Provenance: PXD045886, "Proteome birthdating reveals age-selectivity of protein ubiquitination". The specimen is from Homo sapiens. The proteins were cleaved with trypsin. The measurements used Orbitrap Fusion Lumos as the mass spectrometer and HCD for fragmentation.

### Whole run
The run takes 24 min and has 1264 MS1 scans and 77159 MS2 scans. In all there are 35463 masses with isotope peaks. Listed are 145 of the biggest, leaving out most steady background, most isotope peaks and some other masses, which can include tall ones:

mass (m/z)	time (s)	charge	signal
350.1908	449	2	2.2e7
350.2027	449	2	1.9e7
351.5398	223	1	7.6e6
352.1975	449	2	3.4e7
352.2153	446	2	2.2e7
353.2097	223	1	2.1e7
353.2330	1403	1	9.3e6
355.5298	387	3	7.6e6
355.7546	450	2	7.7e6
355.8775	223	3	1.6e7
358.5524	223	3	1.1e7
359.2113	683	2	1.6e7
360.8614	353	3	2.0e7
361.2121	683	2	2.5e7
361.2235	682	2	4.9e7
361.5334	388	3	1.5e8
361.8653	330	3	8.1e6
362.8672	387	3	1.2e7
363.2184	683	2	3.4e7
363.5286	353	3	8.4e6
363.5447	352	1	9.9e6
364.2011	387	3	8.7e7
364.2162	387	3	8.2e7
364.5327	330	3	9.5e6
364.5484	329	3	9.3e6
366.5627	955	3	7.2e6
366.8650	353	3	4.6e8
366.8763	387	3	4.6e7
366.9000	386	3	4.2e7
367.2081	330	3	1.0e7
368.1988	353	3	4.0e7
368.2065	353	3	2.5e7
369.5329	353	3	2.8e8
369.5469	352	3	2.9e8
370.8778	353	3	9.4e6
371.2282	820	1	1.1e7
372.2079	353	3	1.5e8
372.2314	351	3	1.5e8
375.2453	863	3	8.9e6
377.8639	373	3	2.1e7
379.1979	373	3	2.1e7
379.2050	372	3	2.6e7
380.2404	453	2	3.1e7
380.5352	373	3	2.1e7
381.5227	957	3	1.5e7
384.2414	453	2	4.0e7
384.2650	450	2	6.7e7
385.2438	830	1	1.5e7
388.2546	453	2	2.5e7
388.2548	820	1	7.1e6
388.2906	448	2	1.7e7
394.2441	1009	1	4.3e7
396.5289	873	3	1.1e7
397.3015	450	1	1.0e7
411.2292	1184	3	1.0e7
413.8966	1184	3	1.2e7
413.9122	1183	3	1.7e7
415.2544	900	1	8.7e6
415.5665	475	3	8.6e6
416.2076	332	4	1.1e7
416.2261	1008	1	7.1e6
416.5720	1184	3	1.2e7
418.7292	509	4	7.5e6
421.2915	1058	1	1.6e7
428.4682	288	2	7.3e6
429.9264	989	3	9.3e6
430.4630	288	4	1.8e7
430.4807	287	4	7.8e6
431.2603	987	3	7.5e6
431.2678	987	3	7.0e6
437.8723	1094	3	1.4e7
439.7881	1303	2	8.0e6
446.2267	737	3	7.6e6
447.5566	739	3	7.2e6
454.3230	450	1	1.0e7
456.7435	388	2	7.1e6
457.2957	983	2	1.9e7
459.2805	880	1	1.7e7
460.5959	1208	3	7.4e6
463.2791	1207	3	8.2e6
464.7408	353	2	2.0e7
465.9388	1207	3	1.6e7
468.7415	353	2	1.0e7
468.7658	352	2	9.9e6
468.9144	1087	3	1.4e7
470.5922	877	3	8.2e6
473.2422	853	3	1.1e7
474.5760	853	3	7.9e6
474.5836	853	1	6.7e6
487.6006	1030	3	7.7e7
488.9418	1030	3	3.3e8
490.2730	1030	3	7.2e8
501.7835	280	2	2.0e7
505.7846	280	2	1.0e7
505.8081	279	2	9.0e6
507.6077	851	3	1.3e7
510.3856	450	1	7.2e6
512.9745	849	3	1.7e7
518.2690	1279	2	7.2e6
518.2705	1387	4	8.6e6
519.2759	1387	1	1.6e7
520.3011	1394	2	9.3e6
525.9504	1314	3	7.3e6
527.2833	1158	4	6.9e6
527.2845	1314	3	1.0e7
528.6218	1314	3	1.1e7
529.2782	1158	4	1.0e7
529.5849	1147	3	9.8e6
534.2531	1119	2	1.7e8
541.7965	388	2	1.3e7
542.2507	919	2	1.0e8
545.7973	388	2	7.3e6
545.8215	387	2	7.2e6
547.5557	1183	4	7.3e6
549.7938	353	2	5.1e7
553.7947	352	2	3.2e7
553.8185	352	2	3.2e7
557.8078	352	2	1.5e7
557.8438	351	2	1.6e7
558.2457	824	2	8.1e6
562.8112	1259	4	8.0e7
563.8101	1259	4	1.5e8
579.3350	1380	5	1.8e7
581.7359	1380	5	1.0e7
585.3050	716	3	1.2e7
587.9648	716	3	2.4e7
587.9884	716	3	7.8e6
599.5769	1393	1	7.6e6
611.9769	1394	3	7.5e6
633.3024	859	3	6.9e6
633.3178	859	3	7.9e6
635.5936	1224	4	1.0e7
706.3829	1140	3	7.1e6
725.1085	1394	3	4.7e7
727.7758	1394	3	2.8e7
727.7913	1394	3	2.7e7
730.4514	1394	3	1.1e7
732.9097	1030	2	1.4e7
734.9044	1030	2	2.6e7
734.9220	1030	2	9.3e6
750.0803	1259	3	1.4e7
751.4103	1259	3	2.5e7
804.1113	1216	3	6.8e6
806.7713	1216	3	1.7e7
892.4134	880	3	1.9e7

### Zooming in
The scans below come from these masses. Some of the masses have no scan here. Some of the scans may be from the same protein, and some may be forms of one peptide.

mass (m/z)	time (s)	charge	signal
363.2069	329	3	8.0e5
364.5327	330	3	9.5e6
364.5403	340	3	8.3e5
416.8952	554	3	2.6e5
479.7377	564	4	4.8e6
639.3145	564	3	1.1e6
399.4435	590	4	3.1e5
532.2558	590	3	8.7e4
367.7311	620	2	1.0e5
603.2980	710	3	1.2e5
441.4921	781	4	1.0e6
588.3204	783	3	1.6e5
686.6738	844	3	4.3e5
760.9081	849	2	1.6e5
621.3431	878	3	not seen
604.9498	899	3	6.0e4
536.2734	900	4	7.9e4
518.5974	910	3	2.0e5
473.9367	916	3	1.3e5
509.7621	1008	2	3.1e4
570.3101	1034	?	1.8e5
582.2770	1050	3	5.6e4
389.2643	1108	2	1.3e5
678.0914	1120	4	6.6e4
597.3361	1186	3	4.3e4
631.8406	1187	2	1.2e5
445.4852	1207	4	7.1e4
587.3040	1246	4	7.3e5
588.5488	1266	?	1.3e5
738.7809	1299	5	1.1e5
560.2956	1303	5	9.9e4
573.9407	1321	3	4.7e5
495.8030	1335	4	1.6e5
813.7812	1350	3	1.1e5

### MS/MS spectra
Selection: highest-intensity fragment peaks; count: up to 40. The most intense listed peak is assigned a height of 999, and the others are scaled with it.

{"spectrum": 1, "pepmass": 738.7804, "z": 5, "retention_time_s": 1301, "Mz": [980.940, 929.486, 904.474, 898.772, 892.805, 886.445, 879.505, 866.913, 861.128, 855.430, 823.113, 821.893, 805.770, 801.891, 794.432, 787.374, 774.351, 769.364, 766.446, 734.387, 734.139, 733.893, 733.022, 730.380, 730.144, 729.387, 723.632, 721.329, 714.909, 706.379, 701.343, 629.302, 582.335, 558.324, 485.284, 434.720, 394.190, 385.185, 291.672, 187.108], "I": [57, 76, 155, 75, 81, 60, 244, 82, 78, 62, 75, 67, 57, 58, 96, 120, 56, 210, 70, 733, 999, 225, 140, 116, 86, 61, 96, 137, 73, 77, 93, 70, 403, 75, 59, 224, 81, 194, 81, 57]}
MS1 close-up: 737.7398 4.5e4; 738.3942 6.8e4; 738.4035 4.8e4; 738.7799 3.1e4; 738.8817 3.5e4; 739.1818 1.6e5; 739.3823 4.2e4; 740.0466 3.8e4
Peaks accounted for: {"485.28": "y5", "582.34": "y6", "291.67": "y6^2", "879.51": "y9", "629.30": "b6", "787.37": "b8", "394.19": "b8^2", "886.45": "b9", "769.36": "b8-H2O", "385.19": "b8-H2O^2", "434.72": "b9-H2O^2"}
Best hit: HTFSGVASVESSSGEAFHVGK[+114.0429]TPIVGQPSIPGGPVR
Assignment confidence: 60%
Could also be: anything else - 40%

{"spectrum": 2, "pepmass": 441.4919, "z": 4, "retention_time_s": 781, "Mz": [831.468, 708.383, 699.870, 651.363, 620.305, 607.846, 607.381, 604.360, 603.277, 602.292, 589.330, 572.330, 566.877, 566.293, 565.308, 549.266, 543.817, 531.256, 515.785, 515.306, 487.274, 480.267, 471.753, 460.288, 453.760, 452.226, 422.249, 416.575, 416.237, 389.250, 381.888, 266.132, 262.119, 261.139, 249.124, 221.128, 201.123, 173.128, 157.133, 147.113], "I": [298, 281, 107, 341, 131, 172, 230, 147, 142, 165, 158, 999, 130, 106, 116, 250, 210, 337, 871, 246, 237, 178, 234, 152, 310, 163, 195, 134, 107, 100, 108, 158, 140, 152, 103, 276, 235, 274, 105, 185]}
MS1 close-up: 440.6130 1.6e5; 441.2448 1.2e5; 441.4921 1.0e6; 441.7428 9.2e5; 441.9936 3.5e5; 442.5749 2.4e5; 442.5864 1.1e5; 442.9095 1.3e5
Peaks accounted for: {"147.11": "y1", "389.25": "y2", "460.29": "y3", "589.33": "y4", "831.47": "y5", "416.24": "y5^2", "480.27": "y6^2", "515.79": "y7^2", "572.33": "y8^2", "381.89": "y8^3", "607.85": "y9^2", "651.36": "y10^2", "708.38": "y11^2", "201.12": "b2", "549.27": "b5", "620.31": "b6", "471.75": "y6-NH3^2", "699.87": "y11-NH3^2", "531.26": "b5-H2O", "602.29": "b6-H2O", "603.28": "b6-NH3", "173.13": "a2", "221.13": "TF-CO internal", "249.12": "TF internal", "262.12": "FN internal"}
Best hit: VTFNSALAQK[+114.0429]EAK[+114.0429]K
Assignment confidence: 90%

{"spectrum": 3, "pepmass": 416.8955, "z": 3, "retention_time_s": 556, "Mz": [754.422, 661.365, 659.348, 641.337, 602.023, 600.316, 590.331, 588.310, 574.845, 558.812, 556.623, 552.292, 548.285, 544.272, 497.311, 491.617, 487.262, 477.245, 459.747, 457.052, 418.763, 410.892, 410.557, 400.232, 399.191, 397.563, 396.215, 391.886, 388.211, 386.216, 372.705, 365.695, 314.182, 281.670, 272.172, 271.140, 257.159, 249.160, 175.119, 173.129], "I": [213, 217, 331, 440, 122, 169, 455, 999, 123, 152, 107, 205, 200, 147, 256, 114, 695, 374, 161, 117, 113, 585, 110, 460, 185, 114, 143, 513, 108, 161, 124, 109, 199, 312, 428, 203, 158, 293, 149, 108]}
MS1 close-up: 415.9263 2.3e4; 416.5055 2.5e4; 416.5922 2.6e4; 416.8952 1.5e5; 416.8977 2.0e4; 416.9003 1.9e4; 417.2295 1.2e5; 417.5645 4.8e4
Peaks accounted for: {"175.12": "y1", "272.17": "y2", "400.23": "y3", "487.26": "y4", "588.31": "y5", "659.35": "y6", "314.18": "b2", "477.25": "b3", "590.33": "b4", "661.37": "b5", "641.34": "y6-H2O", "754.42": "y7-H2O", "372.71": "b6-H2O^2", "410.89": "precursor-H2O^3"}
Best hit: AK[+114.0429]YLATSQPR
Assignment confidence: 99%

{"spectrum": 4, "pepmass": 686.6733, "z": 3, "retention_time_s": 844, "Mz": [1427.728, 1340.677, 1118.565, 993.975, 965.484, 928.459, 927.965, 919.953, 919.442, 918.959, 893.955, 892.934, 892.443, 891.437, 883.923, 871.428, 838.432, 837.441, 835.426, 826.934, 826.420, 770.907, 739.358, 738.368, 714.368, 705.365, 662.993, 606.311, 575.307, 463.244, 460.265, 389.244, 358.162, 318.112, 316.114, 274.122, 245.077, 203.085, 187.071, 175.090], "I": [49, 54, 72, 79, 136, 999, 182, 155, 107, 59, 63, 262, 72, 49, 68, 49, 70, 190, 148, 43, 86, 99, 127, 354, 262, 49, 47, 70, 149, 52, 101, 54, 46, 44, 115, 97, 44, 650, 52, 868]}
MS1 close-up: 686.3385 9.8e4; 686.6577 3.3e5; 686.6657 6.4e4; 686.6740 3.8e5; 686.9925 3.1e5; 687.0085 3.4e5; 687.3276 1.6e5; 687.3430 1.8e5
Peaks accounted for: no ion series assigned
Best hit: none found

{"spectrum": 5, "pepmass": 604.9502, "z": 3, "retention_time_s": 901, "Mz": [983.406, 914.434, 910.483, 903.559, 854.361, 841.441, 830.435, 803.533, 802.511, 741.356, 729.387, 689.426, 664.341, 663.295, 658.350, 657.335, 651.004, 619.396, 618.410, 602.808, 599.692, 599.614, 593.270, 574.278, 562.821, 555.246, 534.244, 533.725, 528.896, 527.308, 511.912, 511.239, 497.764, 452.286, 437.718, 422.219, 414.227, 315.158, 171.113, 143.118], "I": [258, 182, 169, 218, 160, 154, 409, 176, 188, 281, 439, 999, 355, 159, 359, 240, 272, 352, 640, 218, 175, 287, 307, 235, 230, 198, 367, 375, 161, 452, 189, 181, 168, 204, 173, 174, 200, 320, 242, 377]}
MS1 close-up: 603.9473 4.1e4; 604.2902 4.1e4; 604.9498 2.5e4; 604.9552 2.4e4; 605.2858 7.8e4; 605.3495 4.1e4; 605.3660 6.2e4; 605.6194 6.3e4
Peaks accounted for: {"315.16": "y2", "414.23": "y3", "527.31": "y4", "658.35": "y5", "729.39": "y6", "830.44": "y7", "854.36": "b8", "983.41": "b9", "533.73": "b10-H2O^2"}
Best hit: SSEHINEGETAMLVC[+57.0215]K[+8.0142]
Assignment confidence: 90%

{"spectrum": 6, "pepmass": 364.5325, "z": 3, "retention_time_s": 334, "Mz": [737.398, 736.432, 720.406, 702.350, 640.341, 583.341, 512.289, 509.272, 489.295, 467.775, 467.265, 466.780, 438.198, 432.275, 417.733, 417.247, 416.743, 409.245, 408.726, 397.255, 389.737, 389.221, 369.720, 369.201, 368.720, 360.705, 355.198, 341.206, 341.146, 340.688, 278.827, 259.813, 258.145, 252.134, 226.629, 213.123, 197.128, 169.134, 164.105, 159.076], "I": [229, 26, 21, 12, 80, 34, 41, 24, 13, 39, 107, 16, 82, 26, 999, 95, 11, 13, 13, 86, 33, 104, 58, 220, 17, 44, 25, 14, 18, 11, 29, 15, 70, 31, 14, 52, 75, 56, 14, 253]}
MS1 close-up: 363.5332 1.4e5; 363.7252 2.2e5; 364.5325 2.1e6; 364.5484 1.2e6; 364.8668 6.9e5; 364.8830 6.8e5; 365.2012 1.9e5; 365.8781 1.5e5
Peaks accounted for: no ion series assigned
Best hit: no peptide assigned

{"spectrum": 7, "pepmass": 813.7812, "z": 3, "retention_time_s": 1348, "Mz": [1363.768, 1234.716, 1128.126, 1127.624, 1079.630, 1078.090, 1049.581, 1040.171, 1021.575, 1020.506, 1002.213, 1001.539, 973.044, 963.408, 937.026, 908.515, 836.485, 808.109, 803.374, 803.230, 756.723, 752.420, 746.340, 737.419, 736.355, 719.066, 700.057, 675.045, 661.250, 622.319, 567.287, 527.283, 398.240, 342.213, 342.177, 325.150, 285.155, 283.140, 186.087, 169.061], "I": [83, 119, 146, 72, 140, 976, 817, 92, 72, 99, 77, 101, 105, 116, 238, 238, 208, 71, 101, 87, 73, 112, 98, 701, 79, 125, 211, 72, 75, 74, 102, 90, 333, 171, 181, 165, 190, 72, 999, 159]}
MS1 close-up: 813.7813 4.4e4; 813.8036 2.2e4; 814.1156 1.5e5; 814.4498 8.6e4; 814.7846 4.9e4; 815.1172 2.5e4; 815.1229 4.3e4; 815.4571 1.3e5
Peaks accounted for: {"398.24": "y4", "527.28": "y5", "737.42": "y7", "836.49": "y8", "1234.72": "y11", "1363.77": "y12", "908.52": "y16^2", "937.03": "y17^2", "1049.58": "y20^2", "1078.09": "y21^2", "719.07": "y21^3", "1127.62": "y22^2", "186.09": "b2", "285.16": "b3", "342.18": "b4", "567.29": "b7", "169.06": "b2-NH3", "325.15": "b4-NH3", "808.11": "precursor-NH3^3", "283.14": "GPGA internal", "342.21": "VK[+114.0429] internal", "1128.13": "y22^2 isotope"}
Best hit: GQVGPGAGPLELEGVK[+114.0429]VPLEPGPK
Assignment confidence: 90%

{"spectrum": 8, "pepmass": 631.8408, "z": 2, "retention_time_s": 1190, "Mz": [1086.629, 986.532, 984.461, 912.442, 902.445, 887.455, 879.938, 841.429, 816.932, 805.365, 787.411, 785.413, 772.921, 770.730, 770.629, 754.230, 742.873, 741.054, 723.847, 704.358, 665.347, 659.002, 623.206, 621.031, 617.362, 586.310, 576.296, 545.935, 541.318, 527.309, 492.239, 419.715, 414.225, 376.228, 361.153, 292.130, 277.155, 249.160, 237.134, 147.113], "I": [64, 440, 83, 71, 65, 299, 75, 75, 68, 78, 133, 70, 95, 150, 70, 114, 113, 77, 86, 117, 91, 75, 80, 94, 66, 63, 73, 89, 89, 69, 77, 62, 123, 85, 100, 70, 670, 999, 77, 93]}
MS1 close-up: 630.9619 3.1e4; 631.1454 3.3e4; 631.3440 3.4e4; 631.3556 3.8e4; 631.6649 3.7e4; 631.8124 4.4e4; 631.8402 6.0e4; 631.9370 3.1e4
Peaks accounted for: {"414.23": "y3", "527.31": "y4", "887.46": "y7", "986.53": "y8", "277.16": "b2", "249.16": "a2", "361.15": "VTC[+57.0215] internal"}
Best hit: YIVTC[+57.0215]VIMQK[+8.0142]
Assignment confidence: 65%
Could also be: anything else - 35%

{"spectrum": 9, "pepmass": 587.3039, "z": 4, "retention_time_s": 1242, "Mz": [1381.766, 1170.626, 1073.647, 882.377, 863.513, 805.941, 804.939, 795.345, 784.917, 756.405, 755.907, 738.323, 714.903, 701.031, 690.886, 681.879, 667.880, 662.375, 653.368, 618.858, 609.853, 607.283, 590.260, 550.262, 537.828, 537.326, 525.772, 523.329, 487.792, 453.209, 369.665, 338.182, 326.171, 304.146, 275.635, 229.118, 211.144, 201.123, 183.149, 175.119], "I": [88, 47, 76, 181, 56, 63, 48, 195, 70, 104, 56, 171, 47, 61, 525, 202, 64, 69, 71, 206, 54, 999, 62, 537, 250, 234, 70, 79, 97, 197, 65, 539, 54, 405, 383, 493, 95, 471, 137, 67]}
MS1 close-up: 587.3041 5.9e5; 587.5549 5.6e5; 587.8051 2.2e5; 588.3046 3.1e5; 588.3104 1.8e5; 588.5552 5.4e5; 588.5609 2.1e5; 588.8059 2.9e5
Peaks accounted for: {"175.12": "y1", "338.18": "y2", "453.21": "y3", "550.26": "y4", "275.64": "y4^2", "607.28": "y5", "304.15": "y5^2", "738.32": "y6", "369.67": "y6^2", "795.35": "y7", "882.38": "y8", "229.12": "b2", "326.17": "b3", "804.94": "b14^2", "590.26": "y5-NH3", "201.12": "a2", "183.15": "PI-CO internal", "211.14": "PI internal"}
Best hit: VEPITK[+114.0429]HIGLVYSGMGPDYR
Assignment confidence: 99%

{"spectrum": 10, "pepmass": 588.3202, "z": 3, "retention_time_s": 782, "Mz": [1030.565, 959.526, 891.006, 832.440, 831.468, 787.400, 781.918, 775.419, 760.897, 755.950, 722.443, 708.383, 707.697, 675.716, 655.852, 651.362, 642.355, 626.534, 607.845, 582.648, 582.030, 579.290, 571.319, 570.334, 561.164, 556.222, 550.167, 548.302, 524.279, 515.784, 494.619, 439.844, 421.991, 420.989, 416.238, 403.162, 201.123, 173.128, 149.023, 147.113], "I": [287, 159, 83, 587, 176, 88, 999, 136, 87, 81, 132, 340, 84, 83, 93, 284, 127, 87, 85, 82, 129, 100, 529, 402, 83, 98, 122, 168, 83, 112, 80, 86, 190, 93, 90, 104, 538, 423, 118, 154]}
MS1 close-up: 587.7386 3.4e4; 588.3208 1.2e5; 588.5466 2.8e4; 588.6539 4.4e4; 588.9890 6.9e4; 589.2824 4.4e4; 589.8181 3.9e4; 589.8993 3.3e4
The same neutral mass and time as scan 2, whose b2, y5, y5^2, y7^2, y9^2, y10^2 and y11^2 are here too. So it is probably the same peptide, although on its own this scan gives no match.
Peaks accounted for: no ion series assigned
Best hit: unassigned

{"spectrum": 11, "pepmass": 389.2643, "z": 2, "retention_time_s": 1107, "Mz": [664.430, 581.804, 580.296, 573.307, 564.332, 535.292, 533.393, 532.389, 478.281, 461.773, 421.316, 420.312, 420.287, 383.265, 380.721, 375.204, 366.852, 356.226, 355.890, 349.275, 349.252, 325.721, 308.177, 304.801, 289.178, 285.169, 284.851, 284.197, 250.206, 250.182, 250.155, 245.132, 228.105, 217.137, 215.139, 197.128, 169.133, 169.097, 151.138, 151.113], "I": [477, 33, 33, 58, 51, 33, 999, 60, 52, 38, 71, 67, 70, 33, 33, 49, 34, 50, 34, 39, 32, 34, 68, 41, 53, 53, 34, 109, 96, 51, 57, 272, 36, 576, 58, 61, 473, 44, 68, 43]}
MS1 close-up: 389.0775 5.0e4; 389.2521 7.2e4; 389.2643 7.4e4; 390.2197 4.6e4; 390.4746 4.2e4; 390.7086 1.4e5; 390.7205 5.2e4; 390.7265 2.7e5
Peaks accounted for: {"151.14": "y1", "250.21": "y2", "349.28": "y3", "420.31": "y4", "533.39": "y5", "664.43": "y6", "245.13": "b2", "217.14": "a2", "284.20": "LAV internal", "383.27": "LAVV internal"}
Best hit: LMLAVVK[+4.0251]
Assignment confidence: 99%

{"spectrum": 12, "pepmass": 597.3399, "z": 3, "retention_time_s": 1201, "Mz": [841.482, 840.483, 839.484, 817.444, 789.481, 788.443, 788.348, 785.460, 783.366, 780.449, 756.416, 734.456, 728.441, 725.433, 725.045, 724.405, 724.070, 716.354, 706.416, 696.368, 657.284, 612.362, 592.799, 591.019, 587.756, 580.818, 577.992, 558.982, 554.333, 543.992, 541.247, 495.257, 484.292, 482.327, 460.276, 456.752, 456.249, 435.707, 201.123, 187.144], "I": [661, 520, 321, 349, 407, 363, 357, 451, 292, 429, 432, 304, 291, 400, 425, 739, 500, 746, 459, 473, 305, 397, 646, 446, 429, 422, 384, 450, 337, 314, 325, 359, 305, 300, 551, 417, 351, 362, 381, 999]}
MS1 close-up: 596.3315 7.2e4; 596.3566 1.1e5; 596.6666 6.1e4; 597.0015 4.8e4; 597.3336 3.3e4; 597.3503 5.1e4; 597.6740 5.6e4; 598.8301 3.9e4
Peaks accounted for: no ion series assigned
Best hit: none found

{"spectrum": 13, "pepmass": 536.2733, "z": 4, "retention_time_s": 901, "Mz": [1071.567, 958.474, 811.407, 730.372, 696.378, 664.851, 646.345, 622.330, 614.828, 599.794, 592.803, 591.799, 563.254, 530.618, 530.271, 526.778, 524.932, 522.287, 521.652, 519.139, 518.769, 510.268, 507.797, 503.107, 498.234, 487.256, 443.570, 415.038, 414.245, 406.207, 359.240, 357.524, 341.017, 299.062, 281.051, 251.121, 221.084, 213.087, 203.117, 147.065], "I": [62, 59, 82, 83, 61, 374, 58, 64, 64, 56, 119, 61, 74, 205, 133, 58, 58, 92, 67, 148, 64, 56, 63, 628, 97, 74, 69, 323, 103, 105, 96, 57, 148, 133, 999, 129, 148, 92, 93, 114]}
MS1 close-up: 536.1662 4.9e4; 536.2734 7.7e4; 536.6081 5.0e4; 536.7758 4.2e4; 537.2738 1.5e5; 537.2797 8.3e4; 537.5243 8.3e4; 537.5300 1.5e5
Peaks accounted for: {"359.24": "y3", "487.26": "y8^2", "357.52": "y9^3", "592.80": "y10^2", "414.25": "b4", "696.38": "b7", "811.41": "b8", "406.21": "b8^2", "958.47": "b9", "526.78": "y9-H2O^2"}
Best hit: GTVRPANDFNPDADAK[+114.0429]ALR
Assignment confidence: 90%

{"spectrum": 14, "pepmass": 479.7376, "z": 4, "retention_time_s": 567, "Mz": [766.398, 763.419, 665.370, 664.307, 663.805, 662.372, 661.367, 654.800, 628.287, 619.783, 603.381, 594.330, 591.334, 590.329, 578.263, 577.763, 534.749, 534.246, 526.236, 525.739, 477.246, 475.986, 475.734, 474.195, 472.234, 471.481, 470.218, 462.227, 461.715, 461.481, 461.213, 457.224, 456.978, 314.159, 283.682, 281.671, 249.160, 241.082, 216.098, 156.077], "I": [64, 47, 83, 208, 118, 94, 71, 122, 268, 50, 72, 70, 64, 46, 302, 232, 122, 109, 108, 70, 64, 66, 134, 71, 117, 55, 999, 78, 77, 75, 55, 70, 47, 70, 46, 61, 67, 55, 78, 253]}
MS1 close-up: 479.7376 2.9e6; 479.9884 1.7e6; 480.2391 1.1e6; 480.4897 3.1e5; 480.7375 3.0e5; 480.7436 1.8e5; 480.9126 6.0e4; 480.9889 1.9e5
Relative to scan 3, this peptide measures about 667.26 Da heavier. Recurring here: scan 3's b3, b4 and b5.
Peaks accounted for: {"156.08": "y1", "474.20": "y5", "470.22": "y9^2", "534.25": "y10^2", "577.76": "y11^2", "628.29": "y12^2", "663.81": "y13^2", "477.25": "b3", "590.33": "b4", "661.37": "b5", "461.21": "y9-H2O^2", "525.74": "y10-NH3^2", "654.80": "y13-H2O^2", "216.10": "SQ internal", "534.75": "y10^2 isotope", "578.26": "y11^2 isotope"}
Best hit: AK[+114.0429]YLATSQPRPDSSGSH
Assignment confidence: 99%

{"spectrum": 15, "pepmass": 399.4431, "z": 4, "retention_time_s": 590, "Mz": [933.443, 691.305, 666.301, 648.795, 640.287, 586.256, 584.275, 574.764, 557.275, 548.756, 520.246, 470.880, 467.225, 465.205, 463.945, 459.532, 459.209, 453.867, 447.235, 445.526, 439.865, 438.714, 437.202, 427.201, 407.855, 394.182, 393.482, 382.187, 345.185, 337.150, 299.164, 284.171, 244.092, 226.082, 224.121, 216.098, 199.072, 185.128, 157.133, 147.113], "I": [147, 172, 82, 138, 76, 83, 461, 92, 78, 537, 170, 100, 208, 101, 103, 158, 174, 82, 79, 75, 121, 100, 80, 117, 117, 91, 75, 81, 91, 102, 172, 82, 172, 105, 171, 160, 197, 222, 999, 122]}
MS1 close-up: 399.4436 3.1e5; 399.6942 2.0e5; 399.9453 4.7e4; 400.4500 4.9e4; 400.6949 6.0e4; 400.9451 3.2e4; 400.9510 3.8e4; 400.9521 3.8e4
Peaks accounted for: {"147.11": "y1", "284.17": "y2", "447.24": "y3", "224.12": "y3^2", "691.31": "y5", "933.44": "y6", "467.23": "y6^2", "548.76": "y7^2", "584.28": "y8^2", "648.80": "y9^2", "470.88": "y10^3", "185.13": "b2", "574.76": "b9^2", "337.15": "y5-H2O^2", "640.29": "y9-NH3^2", "157.13": "a2", "216.10": "NE-CO internal", "226.08": "NE-H2O internal", "244.09": "NE internal"}
Best hit: AINEAYK[+114.0429]EDYHK
Assignment confidence: 99%

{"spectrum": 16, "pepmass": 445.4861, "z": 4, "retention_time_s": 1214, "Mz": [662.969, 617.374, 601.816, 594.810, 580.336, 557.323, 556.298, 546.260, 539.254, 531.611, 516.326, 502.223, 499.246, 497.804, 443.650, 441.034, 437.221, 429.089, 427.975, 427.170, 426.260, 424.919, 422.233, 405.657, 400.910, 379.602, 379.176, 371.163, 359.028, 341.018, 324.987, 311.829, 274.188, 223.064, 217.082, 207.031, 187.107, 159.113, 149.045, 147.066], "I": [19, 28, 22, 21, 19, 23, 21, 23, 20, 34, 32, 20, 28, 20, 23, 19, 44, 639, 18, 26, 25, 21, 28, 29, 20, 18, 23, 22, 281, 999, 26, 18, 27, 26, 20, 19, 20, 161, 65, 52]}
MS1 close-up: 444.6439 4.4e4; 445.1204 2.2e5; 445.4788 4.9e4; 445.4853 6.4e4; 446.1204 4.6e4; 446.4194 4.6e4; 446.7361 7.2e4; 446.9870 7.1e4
Peaks accounted for: {"274.19": "y2", "516.33": "y3", "617.37": "y4", "594.81": "y9^2", "531.61": "y13^3", "187.11": "b2", "546.26": "b10^2", "159.11": "a2"}
Best hit: SVSGFLHFDTATK[+114.0429]VR
Assignment confidence: 90%

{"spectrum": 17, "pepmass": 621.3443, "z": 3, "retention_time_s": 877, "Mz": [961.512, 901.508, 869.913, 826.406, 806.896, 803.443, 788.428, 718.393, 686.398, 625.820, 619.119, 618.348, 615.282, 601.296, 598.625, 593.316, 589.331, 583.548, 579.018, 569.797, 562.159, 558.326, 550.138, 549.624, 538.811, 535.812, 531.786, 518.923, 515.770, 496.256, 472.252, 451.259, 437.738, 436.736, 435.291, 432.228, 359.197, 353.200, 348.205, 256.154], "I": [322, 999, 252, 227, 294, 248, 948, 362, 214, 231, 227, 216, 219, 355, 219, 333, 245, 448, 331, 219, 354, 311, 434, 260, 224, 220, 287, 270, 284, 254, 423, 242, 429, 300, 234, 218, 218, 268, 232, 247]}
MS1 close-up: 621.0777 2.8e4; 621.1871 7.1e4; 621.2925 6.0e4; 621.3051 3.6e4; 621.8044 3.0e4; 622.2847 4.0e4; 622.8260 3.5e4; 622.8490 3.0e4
Peaks accounted for: {"589.33": "y4", "359.20": "y5^2", "788.43": "y6", "901.51": "y7", "451.26": "y7^2", "803.44": "b6", "961.51": "b8", "436.74": "b7-H2O^2", "472.25": "b8-H2O^2"}
Best hit: VK[+114.0429]VTFNSALAQK[+114.0429]EAK
Assignment confidence: 20%
Could also be: VK[+114.0429]VTFNSALAQKEAK[+114.0429] - 15%; anything else - 65%

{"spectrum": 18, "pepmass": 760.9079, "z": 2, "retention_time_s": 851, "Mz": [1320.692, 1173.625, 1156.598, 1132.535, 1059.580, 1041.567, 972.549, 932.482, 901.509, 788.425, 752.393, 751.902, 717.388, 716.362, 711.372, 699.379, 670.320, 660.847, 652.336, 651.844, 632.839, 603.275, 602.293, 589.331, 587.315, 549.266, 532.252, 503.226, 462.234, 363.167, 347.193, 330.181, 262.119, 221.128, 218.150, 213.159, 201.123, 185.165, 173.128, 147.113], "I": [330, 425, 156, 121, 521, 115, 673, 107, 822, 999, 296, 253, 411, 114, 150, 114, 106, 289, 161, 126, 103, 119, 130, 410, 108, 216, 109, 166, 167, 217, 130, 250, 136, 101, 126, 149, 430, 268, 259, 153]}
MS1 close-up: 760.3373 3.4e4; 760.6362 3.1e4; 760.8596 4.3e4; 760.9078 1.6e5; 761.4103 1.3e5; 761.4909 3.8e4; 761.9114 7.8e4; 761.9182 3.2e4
Relative to scan 2, the neutral mass is about 242.14 Da lighter. The peaks in common include scan 2's b2, b5 and y1. Moved by the same mass, divided by the ion's charge: scan 2's y3 to 218.15 (y2 here), y4 to 347.19 (y3 here), y5 to 589.33 (y4 here), y11^2 to 587.32 (y10^2 here).
Peaks accounted for: {"147.11": "y1", "218.15": "y2", "347.19": "y3", "589.33": "y4", "717.39": "y5", "788.43": "y6", "901.51": "y7", "972.55": "y8", "1059.58": "y9", "1173.63": "y10", "587.32": "y10^2", "1320.69": "y11", "660.85": "y11^2", "711.37": "y12^2", "201.12": "b2", "462.23": "b4", "549.27": "b5", "932.48": "b9", "652.34": "b11^2", "699.38": "y5-H2O", "1041.57": "y9-H2O", "651.84": "y11-H2O^2", "330.18": "b3-H2O", "602.29": "b6-H2O", "603.28": "b6-NH3", "716.36": "b7-NH3", "173.13": "a2", "751.90": "precursor-H2O^2", "752.39": "precursor-NH3^2", "262.12": "FN internal", "363.17": "TFN internal"}
Best hit: VTFNSALAQK[+114.0429]EAK
Assignment confidence: 99%

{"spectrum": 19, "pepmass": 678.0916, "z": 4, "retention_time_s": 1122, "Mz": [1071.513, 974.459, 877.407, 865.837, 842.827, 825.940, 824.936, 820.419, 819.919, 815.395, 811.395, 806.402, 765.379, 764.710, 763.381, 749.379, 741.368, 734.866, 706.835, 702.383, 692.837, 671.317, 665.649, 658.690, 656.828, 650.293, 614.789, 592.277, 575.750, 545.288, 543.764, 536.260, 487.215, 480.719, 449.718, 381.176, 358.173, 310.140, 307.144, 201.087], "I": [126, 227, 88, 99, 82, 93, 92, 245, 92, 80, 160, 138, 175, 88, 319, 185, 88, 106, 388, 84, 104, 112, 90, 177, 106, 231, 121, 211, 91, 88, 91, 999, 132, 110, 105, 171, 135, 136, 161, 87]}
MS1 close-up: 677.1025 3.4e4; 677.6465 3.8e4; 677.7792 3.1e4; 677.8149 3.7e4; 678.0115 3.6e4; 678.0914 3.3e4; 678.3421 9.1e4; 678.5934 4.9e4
Peaks accounted for: {"307.14": "y2", "592.28": "y5", "877.41": "y8", "974.46": "y9", "1071.51": "y10", "536.26": "y10^2", "358.17": "b2", "487.22": "b3", "650.29": "b10^2", "706.84": "b11^2", "763.38": "b12^2", "819.92": "b13^2", "201.09": "EA internal", "310.14": "PPD internal", "381.18": "PPDA internal"}
Best hit: K[+114.0429]DEPK[+114.0429]SGEEALIIPPDAVAVDC[+57.0215]K
Assignment confidence: 40%
Could also be: anything else - 60%

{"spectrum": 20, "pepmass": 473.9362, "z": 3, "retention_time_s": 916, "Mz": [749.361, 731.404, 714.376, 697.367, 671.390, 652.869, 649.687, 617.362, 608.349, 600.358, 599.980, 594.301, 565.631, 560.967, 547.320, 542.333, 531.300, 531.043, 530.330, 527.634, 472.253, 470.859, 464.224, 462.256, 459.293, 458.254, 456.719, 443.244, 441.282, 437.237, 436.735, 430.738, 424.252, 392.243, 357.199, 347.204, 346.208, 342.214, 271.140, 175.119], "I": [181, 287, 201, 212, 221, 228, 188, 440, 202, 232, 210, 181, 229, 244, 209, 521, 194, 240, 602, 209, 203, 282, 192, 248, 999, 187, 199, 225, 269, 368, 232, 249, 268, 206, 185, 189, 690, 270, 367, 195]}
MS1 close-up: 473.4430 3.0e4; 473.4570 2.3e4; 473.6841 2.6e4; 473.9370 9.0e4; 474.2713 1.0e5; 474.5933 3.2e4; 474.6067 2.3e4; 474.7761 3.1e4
Peaks accounted for: {"346.21": "y3", "459.29": "y4", "530.33": "y5", "617.36": "y6", "731.40": "y7", "342.21": "b2", "441.28": "b3", "542.33": "b4", "714.38": "y7-NH3", "357.20": "y7-H2O^2", "430.74": "y8-H2O^2", "424.25": "b3-NH3", "671.39": "b5-H2O", "436.74": "b7-H2O^2", "472.25": "b8-H2O^2"}
Best hit: VK[+114.0429]VTFNSALAQK
Assignment confidence: 99%

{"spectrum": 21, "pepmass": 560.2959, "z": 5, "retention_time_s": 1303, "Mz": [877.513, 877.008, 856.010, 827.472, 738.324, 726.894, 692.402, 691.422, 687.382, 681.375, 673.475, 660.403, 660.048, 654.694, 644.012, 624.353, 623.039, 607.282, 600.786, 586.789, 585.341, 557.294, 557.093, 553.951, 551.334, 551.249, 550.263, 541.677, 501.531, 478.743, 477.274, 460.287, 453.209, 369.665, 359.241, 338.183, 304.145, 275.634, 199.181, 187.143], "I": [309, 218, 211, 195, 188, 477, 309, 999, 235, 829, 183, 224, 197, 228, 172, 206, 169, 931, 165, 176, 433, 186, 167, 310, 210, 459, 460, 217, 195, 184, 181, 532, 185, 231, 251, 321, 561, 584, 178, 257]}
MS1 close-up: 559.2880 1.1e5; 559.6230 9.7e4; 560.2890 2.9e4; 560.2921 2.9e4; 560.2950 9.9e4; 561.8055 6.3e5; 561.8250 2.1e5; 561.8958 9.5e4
Against scan 9, this peptide measures about 451.26 Da heavier. The peaks in common include that scan's y2, y3, y4, y4^2, y5, y5^2, y6 and y6^2.
Peaks accounted for: {"338.18": "y2", "453.21": "y3", "550.26": "y4", "275.63": "y4^2", "607.28": "y5", "304.15": "y5^2", "738.32": "y6", "369.67": "y6^2", "551.33": "b5", "827.47": "b14^2", "877.01": "b15^2", "687.38": "b18^3", "877.51": "b15^2 isotope"}
Best hit: SVHKVEPITK[+114.0429]HIGLVYSGMGPDYR
Assignment confidence: 85%
Could also be: SVHK[+114.0429]VEPITKHIGLVYSGMGPDYR - 5%

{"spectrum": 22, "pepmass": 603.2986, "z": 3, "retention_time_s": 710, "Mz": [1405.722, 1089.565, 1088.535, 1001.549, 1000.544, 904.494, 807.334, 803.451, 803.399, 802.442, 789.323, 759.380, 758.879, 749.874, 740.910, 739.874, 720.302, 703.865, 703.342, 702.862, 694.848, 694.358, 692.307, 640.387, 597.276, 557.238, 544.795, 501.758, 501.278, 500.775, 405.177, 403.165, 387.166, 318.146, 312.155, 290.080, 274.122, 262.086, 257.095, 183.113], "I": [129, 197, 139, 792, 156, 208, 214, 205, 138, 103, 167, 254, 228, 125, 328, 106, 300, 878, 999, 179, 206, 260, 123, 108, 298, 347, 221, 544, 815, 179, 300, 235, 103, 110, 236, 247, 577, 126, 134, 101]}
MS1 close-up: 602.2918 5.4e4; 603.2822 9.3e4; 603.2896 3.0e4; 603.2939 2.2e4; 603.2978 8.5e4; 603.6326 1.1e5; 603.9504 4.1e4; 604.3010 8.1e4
Peaks accounted for: {"803.45": "y7"}
Best hit: LEREYGC[+57.0215]PC[+57.0215]ITGKPK
Assignment confidence: 30%
Could also be: anything else - 70%

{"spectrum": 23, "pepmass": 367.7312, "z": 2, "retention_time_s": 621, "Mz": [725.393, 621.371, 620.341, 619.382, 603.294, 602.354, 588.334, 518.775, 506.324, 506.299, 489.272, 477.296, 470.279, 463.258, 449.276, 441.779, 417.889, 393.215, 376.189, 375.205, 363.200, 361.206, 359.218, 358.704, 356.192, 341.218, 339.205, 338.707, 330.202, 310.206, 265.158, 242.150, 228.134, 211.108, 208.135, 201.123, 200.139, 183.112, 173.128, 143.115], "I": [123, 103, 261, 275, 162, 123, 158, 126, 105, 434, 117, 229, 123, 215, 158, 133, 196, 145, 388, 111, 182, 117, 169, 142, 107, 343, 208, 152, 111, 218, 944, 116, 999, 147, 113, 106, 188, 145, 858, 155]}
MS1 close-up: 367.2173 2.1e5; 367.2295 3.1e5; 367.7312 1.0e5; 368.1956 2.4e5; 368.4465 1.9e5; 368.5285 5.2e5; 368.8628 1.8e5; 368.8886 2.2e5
Peaks accounted for: {"242.15": "y2", "341.22": "y3", "621.37": "y6", "228.13": "b3", "143.12": "a2", "200.14": "a3", "359.22": "precursor-NH3^2"}
Best hit: LGGR[+10.0083]VGR[+10.0083]
Assignment confidence: 95%

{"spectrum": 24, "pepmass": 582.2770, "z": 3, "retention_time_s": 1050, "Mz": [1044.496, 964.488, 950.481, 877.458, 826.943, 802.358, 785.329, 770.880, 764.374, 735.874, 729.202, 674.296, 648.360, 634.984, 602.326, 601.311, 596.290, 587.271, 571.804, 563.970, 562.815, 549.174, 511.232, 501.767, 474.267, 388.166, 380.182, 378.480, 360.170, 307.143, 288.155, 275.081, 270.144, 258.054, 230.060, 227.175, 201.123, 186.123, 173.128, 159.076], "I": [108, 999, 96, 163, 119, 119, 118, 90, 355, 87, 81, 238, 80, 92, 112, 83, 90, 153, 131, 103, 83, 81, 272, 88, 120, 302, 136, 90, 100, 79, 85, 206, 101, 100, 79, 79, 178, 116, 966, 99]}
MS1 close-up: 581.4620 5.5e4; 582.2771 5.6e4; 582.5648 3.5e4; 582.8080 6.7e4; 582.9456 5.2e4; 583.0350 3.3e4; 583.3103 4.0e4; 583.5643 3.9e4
Peaks accounted for: {"307.14": "y2", "511.23": "y4", "674.30": "y5", "802.36": "y6", "1044.50": "y7", "587.27": "y8^2", "735.87": "y11^2", "275.08": "b2", "388.17": "b3", "785.33": "y6-NH3", "258.05": "b2-NH3", "360.17": "a3"}
Best hit: C[+57.0215]NLLAEK[+114.0429]QYGFC[+57.0215]K
Assignment confidence: 99%

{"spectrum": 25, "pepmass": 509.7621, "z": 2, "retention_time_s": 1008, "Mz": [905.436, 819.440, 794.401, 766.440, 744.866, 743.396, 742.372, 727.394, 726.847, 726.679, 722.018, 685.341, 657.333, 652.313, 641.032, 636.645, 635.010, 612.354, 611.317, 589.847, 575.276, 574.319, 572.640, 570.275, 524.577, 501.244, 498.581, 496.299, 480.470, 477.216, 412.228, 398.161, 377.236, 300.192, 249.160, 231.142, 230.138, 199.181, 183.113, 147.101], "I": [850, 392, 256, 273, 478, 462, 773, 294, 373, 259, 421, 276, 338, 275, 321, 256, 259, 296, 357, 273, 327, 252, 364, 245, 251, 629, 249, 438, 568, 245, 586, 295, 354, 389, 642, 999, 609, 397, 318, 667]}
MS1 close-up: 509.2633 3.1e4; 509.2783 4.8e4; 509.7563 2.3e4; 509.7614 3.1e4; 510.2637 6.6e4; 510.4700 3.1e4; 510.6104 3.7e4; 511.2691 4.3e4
Peaks accounted for: no ion series assigned
Best hit: no confident match

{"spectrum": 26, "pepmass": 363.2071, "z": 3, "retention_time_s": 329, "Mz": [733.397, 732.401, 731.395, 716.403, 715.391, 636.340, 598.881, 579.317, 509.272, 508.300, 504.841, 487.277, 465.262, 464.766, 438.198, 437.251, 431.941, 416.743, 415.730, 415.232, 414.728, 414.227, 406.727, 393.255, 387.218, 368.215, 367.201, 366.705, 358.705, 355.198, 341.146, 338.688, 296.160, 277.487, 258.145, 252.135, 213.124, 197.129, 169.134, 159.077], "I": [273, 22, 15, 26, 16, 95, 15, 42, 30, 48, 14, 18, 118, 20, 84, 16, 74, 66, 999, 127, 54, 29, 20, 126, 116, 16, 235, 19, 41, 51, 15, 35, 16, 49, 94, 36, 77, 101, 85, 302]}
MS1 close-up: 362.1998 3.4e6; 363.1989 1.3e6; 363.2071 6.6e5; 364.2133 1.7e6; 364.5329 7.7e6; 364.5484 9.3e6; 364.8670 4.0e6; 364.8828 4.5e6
Peaks accounted for: no ion series assigned
Best hit: not identified

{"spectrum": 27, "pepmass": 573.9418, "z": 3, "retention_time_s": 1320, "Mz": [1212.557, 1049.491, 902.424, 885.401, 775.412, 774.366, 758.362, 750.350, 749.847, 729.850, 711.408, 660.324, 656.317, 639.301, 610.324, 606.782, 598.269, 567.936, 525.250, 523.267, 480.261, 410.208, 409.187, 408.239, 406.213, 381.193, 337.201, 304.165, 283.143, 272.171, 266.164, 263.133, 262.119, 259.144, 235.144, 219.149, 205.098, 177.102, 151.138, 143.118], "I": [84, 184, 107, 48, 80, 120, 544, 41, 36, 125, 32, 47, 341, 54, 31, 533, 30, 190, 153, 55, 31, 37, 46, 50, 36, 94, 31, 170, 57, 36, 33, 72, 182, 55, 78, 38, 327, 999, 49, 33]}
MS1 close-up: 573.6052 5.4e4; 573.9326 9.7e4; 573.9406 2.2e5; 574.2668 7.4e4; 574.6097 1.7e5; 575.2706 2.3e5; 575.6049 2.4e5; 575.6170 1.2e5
Peaks accounted for: {"151.14": "y1", "266.16": "y2", "337.20": "y3", "408.24": "y4", "523.27": "y5", "660.32": "y6", "774.37": "y7", "902.42": "y8", "1049.49": "y9", "525.25": "y9^2", "1212.56": "y10", "606.78": "y10^2", "656.32": "y11^2", "729.85": "y12^2", "758.36": "y13^2", "205.10": "b2", "262.12": "b3", "409.19": "b4", "885.40": "y8-NH3", "598.27": "y10-NH3^2", "749.85": "y13-NH3^2", "177.10": "a2", "381.19": "a4", "567.94": "precursor-H2O^3", "304.17": "GFV internal", "410.21": "FVY internal", "750.35": "y13-NH3^2 isotope"}
Best hit: GFGFVYFQNHDAADK[+4.0251]
Assignment confidence: 99%

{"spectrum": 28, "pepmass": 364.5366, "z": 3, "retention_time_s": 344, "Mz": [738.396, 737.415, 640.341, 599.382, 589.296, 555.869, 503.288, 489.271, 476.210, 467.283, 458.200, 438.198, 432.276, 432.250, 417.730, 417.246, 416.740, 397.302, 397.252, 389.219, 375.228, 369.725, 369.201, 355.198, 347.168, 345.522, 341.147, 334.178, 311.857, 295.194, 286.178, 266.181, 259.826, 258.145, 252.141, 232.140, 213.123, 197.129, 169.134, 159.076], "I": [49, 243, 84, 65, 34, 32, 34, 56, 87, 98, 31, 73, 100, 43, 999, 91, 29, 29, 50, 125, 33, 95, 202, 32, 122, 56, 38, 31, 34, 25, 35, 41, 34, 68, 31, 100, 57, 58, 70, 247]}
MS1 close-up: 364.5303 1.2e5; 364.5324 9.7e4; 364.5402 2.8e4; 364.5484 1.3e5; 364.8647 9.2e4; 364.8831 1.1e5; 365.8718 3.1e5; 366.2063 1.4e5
Peaks accounted for: no ion series assigned
Best hit: no peptide assigned

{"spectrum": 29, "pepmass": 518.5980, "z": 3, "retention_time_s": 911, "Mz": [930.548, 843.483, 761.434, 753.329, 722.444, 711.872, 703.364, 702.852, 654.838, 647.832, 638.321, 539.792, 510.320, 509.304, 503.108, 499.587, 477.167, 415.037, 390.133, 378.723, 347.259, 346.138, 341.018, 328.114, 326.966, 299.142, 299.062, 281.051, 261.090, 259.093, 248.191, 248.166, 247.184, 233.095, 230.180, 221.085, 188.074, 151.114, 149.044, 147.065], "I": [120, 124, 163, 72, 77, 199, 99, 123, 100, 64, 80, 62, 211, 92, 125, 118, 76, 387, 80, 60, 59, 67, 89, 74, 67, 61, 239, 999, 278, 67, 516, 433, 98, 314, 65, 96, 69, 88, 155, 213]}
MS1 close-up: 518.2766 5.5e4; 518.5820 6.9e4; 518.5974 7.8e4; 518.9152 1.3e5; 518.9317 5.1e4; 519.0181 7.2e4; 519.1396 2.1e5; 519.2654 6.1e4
Peaks accounted for: {"248.19": "y2", "711.87": "y13^2", "261.09": "b2", "230.18": "y2-H2O", "703.36": "y13-NH3^2", "233.10": "a2"}
Best hit: MELHGGNR[+6.0201]GGYQPK[+4.0251]
Assignment confidence: 25%
Could also be: anything else - 75%

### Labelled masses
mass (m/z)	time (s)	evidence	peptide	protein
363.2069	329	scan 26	unknown	-
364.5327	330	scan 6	unknown	-
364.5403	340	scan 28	unknown	-
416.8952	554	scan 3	AK[+114.0429]YLATSQPR	TTYH3
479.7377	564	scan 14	AK[+114.0429]YLATSQPRPDSSGSH	TTYH3
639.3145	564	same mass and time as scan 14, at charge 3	AK[+114.0429]YLATSQPRPDSSGSH	TTYH3
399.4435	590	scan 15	AINEAYK[+114.0429]EDYHK	ANXA6
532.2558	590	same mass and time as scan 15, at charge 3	AINEAYK[+114.0429]EDYHK	ANXA6
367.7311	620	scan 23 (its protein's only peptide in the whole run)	LGGR[+10.0083]VGR[+10.0083]	PNLIPRP2 (rests on one peptide)
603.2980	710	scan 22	LEREYGC[+57.0215]PC[+57.0215]ITGKPK (only a guess)	-
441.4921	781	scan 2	VTFNSALAQK[+114.0429]EAK[+114.0429]K	ITM2B
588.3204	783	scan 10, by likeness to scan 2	VTFNSALAQK[+114.0429]EAK[+114.0429]K	ITM2B
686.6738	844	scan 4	unknown	-
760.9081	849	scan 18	VTFNSALAQK[+114.0429]EAK	ITM2B
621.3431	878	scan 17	VK[+114.0429]VTFNSALAQK[+114.0429]EAK (only a guess)	ITM2B, if the peptide is right
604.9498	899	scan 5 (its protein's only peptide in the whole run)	SSEHINEGETAMLVC[+57.0215]K[+8.0142]	BSG (rests on one peptide)
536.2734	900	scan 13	GTVRPANDFNPDADAK[+114.0429]ALR	ANXA6
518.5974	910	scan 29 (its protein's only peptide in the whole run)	MELHGGNR[+6.0201]GGYQPK[+4.0251] (only a guess)	NPEPL1, if the peptide is right (rests on one peptide)
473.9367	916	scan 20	VK[+114.0429]VTFNSALAQK	ITM2B
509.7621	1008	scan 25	unknown	-
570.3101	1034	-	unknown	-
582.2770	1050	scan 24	C[+57.0215]NLLAEK[+114.0429]QYGFC[+57.0215]K	AHSG of Bos taurus, a contaminant
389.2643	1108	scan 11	LMLAVVK[+4.0251]	ANXA6
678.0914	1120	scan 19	K[+114.0429]DEPK[+114.0429]SGEEALIIPPDAVAVDC[+57.0215]K (only a guess)	ITM2B, if the peptide is right
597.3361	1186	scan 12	unknown	-
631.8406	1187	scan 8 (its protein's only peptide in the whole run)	YIVTC[+57.0215]VIMQK[+8.0142] (uncertain)	DYNLT1, if the peptide is right (rests on one peptide)
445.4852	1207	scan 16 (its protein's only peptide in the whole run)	SVSGFLHFDTATK[+114.0429]VR	NUP205 (rests on one peptide)
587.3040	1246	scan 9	VEPITK[+114.0429]HIGLVYSGMGPDYR	PSMA2
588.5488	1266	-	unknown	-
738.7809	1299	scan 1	HTFSGVASVESSSGEAFHVGK[+114.0429]TPIVGQPSIPGGPVR (uncertain)	AHSG of Bos taurus, a contaminant, if the peptide is right
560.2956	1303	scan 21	SVHKVEPITK[+114.0429]HIGLVYSGMGPDYR (site uncertain)	PSMA2
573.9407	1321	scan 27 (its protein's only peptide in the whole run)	GFGFVYFQNHDAADK[+4.0251]	HNRNPA0 (rests on one peptide)
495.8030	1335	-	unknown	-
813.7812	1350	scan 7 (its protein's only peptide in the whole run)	GQVGPGAGPLELEGVK[+114.0429]VPLEPGPK	VASN (rests on one peptide)

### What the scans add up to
- Scans 2, 18 and 20: 3 peptides of Integral membrane protein 2B (ITM2B, Q9Y287). These scans cover residues 2-17 of its 266 residues. Scans 17 and 19 may belong here too.
- Scans 3 and 14: 2 peptides of Protein tweety homolog 3 (TTYH3, Q9C0H2). These scans cover residues 507-523 of its 523 residues.
- Scans 9 and 21: 2 peptides of Proteasome subunit alpha type-2 (PSMA2, P25787). These scans cover residues 61-84 of its 234 residues.
- Scans 11, 13 and 15: 3 peptides of Annexin A6 (ANXA6, P08133). These scans cover residues 241-247, 355-373 and 472-483 of its 673 residues.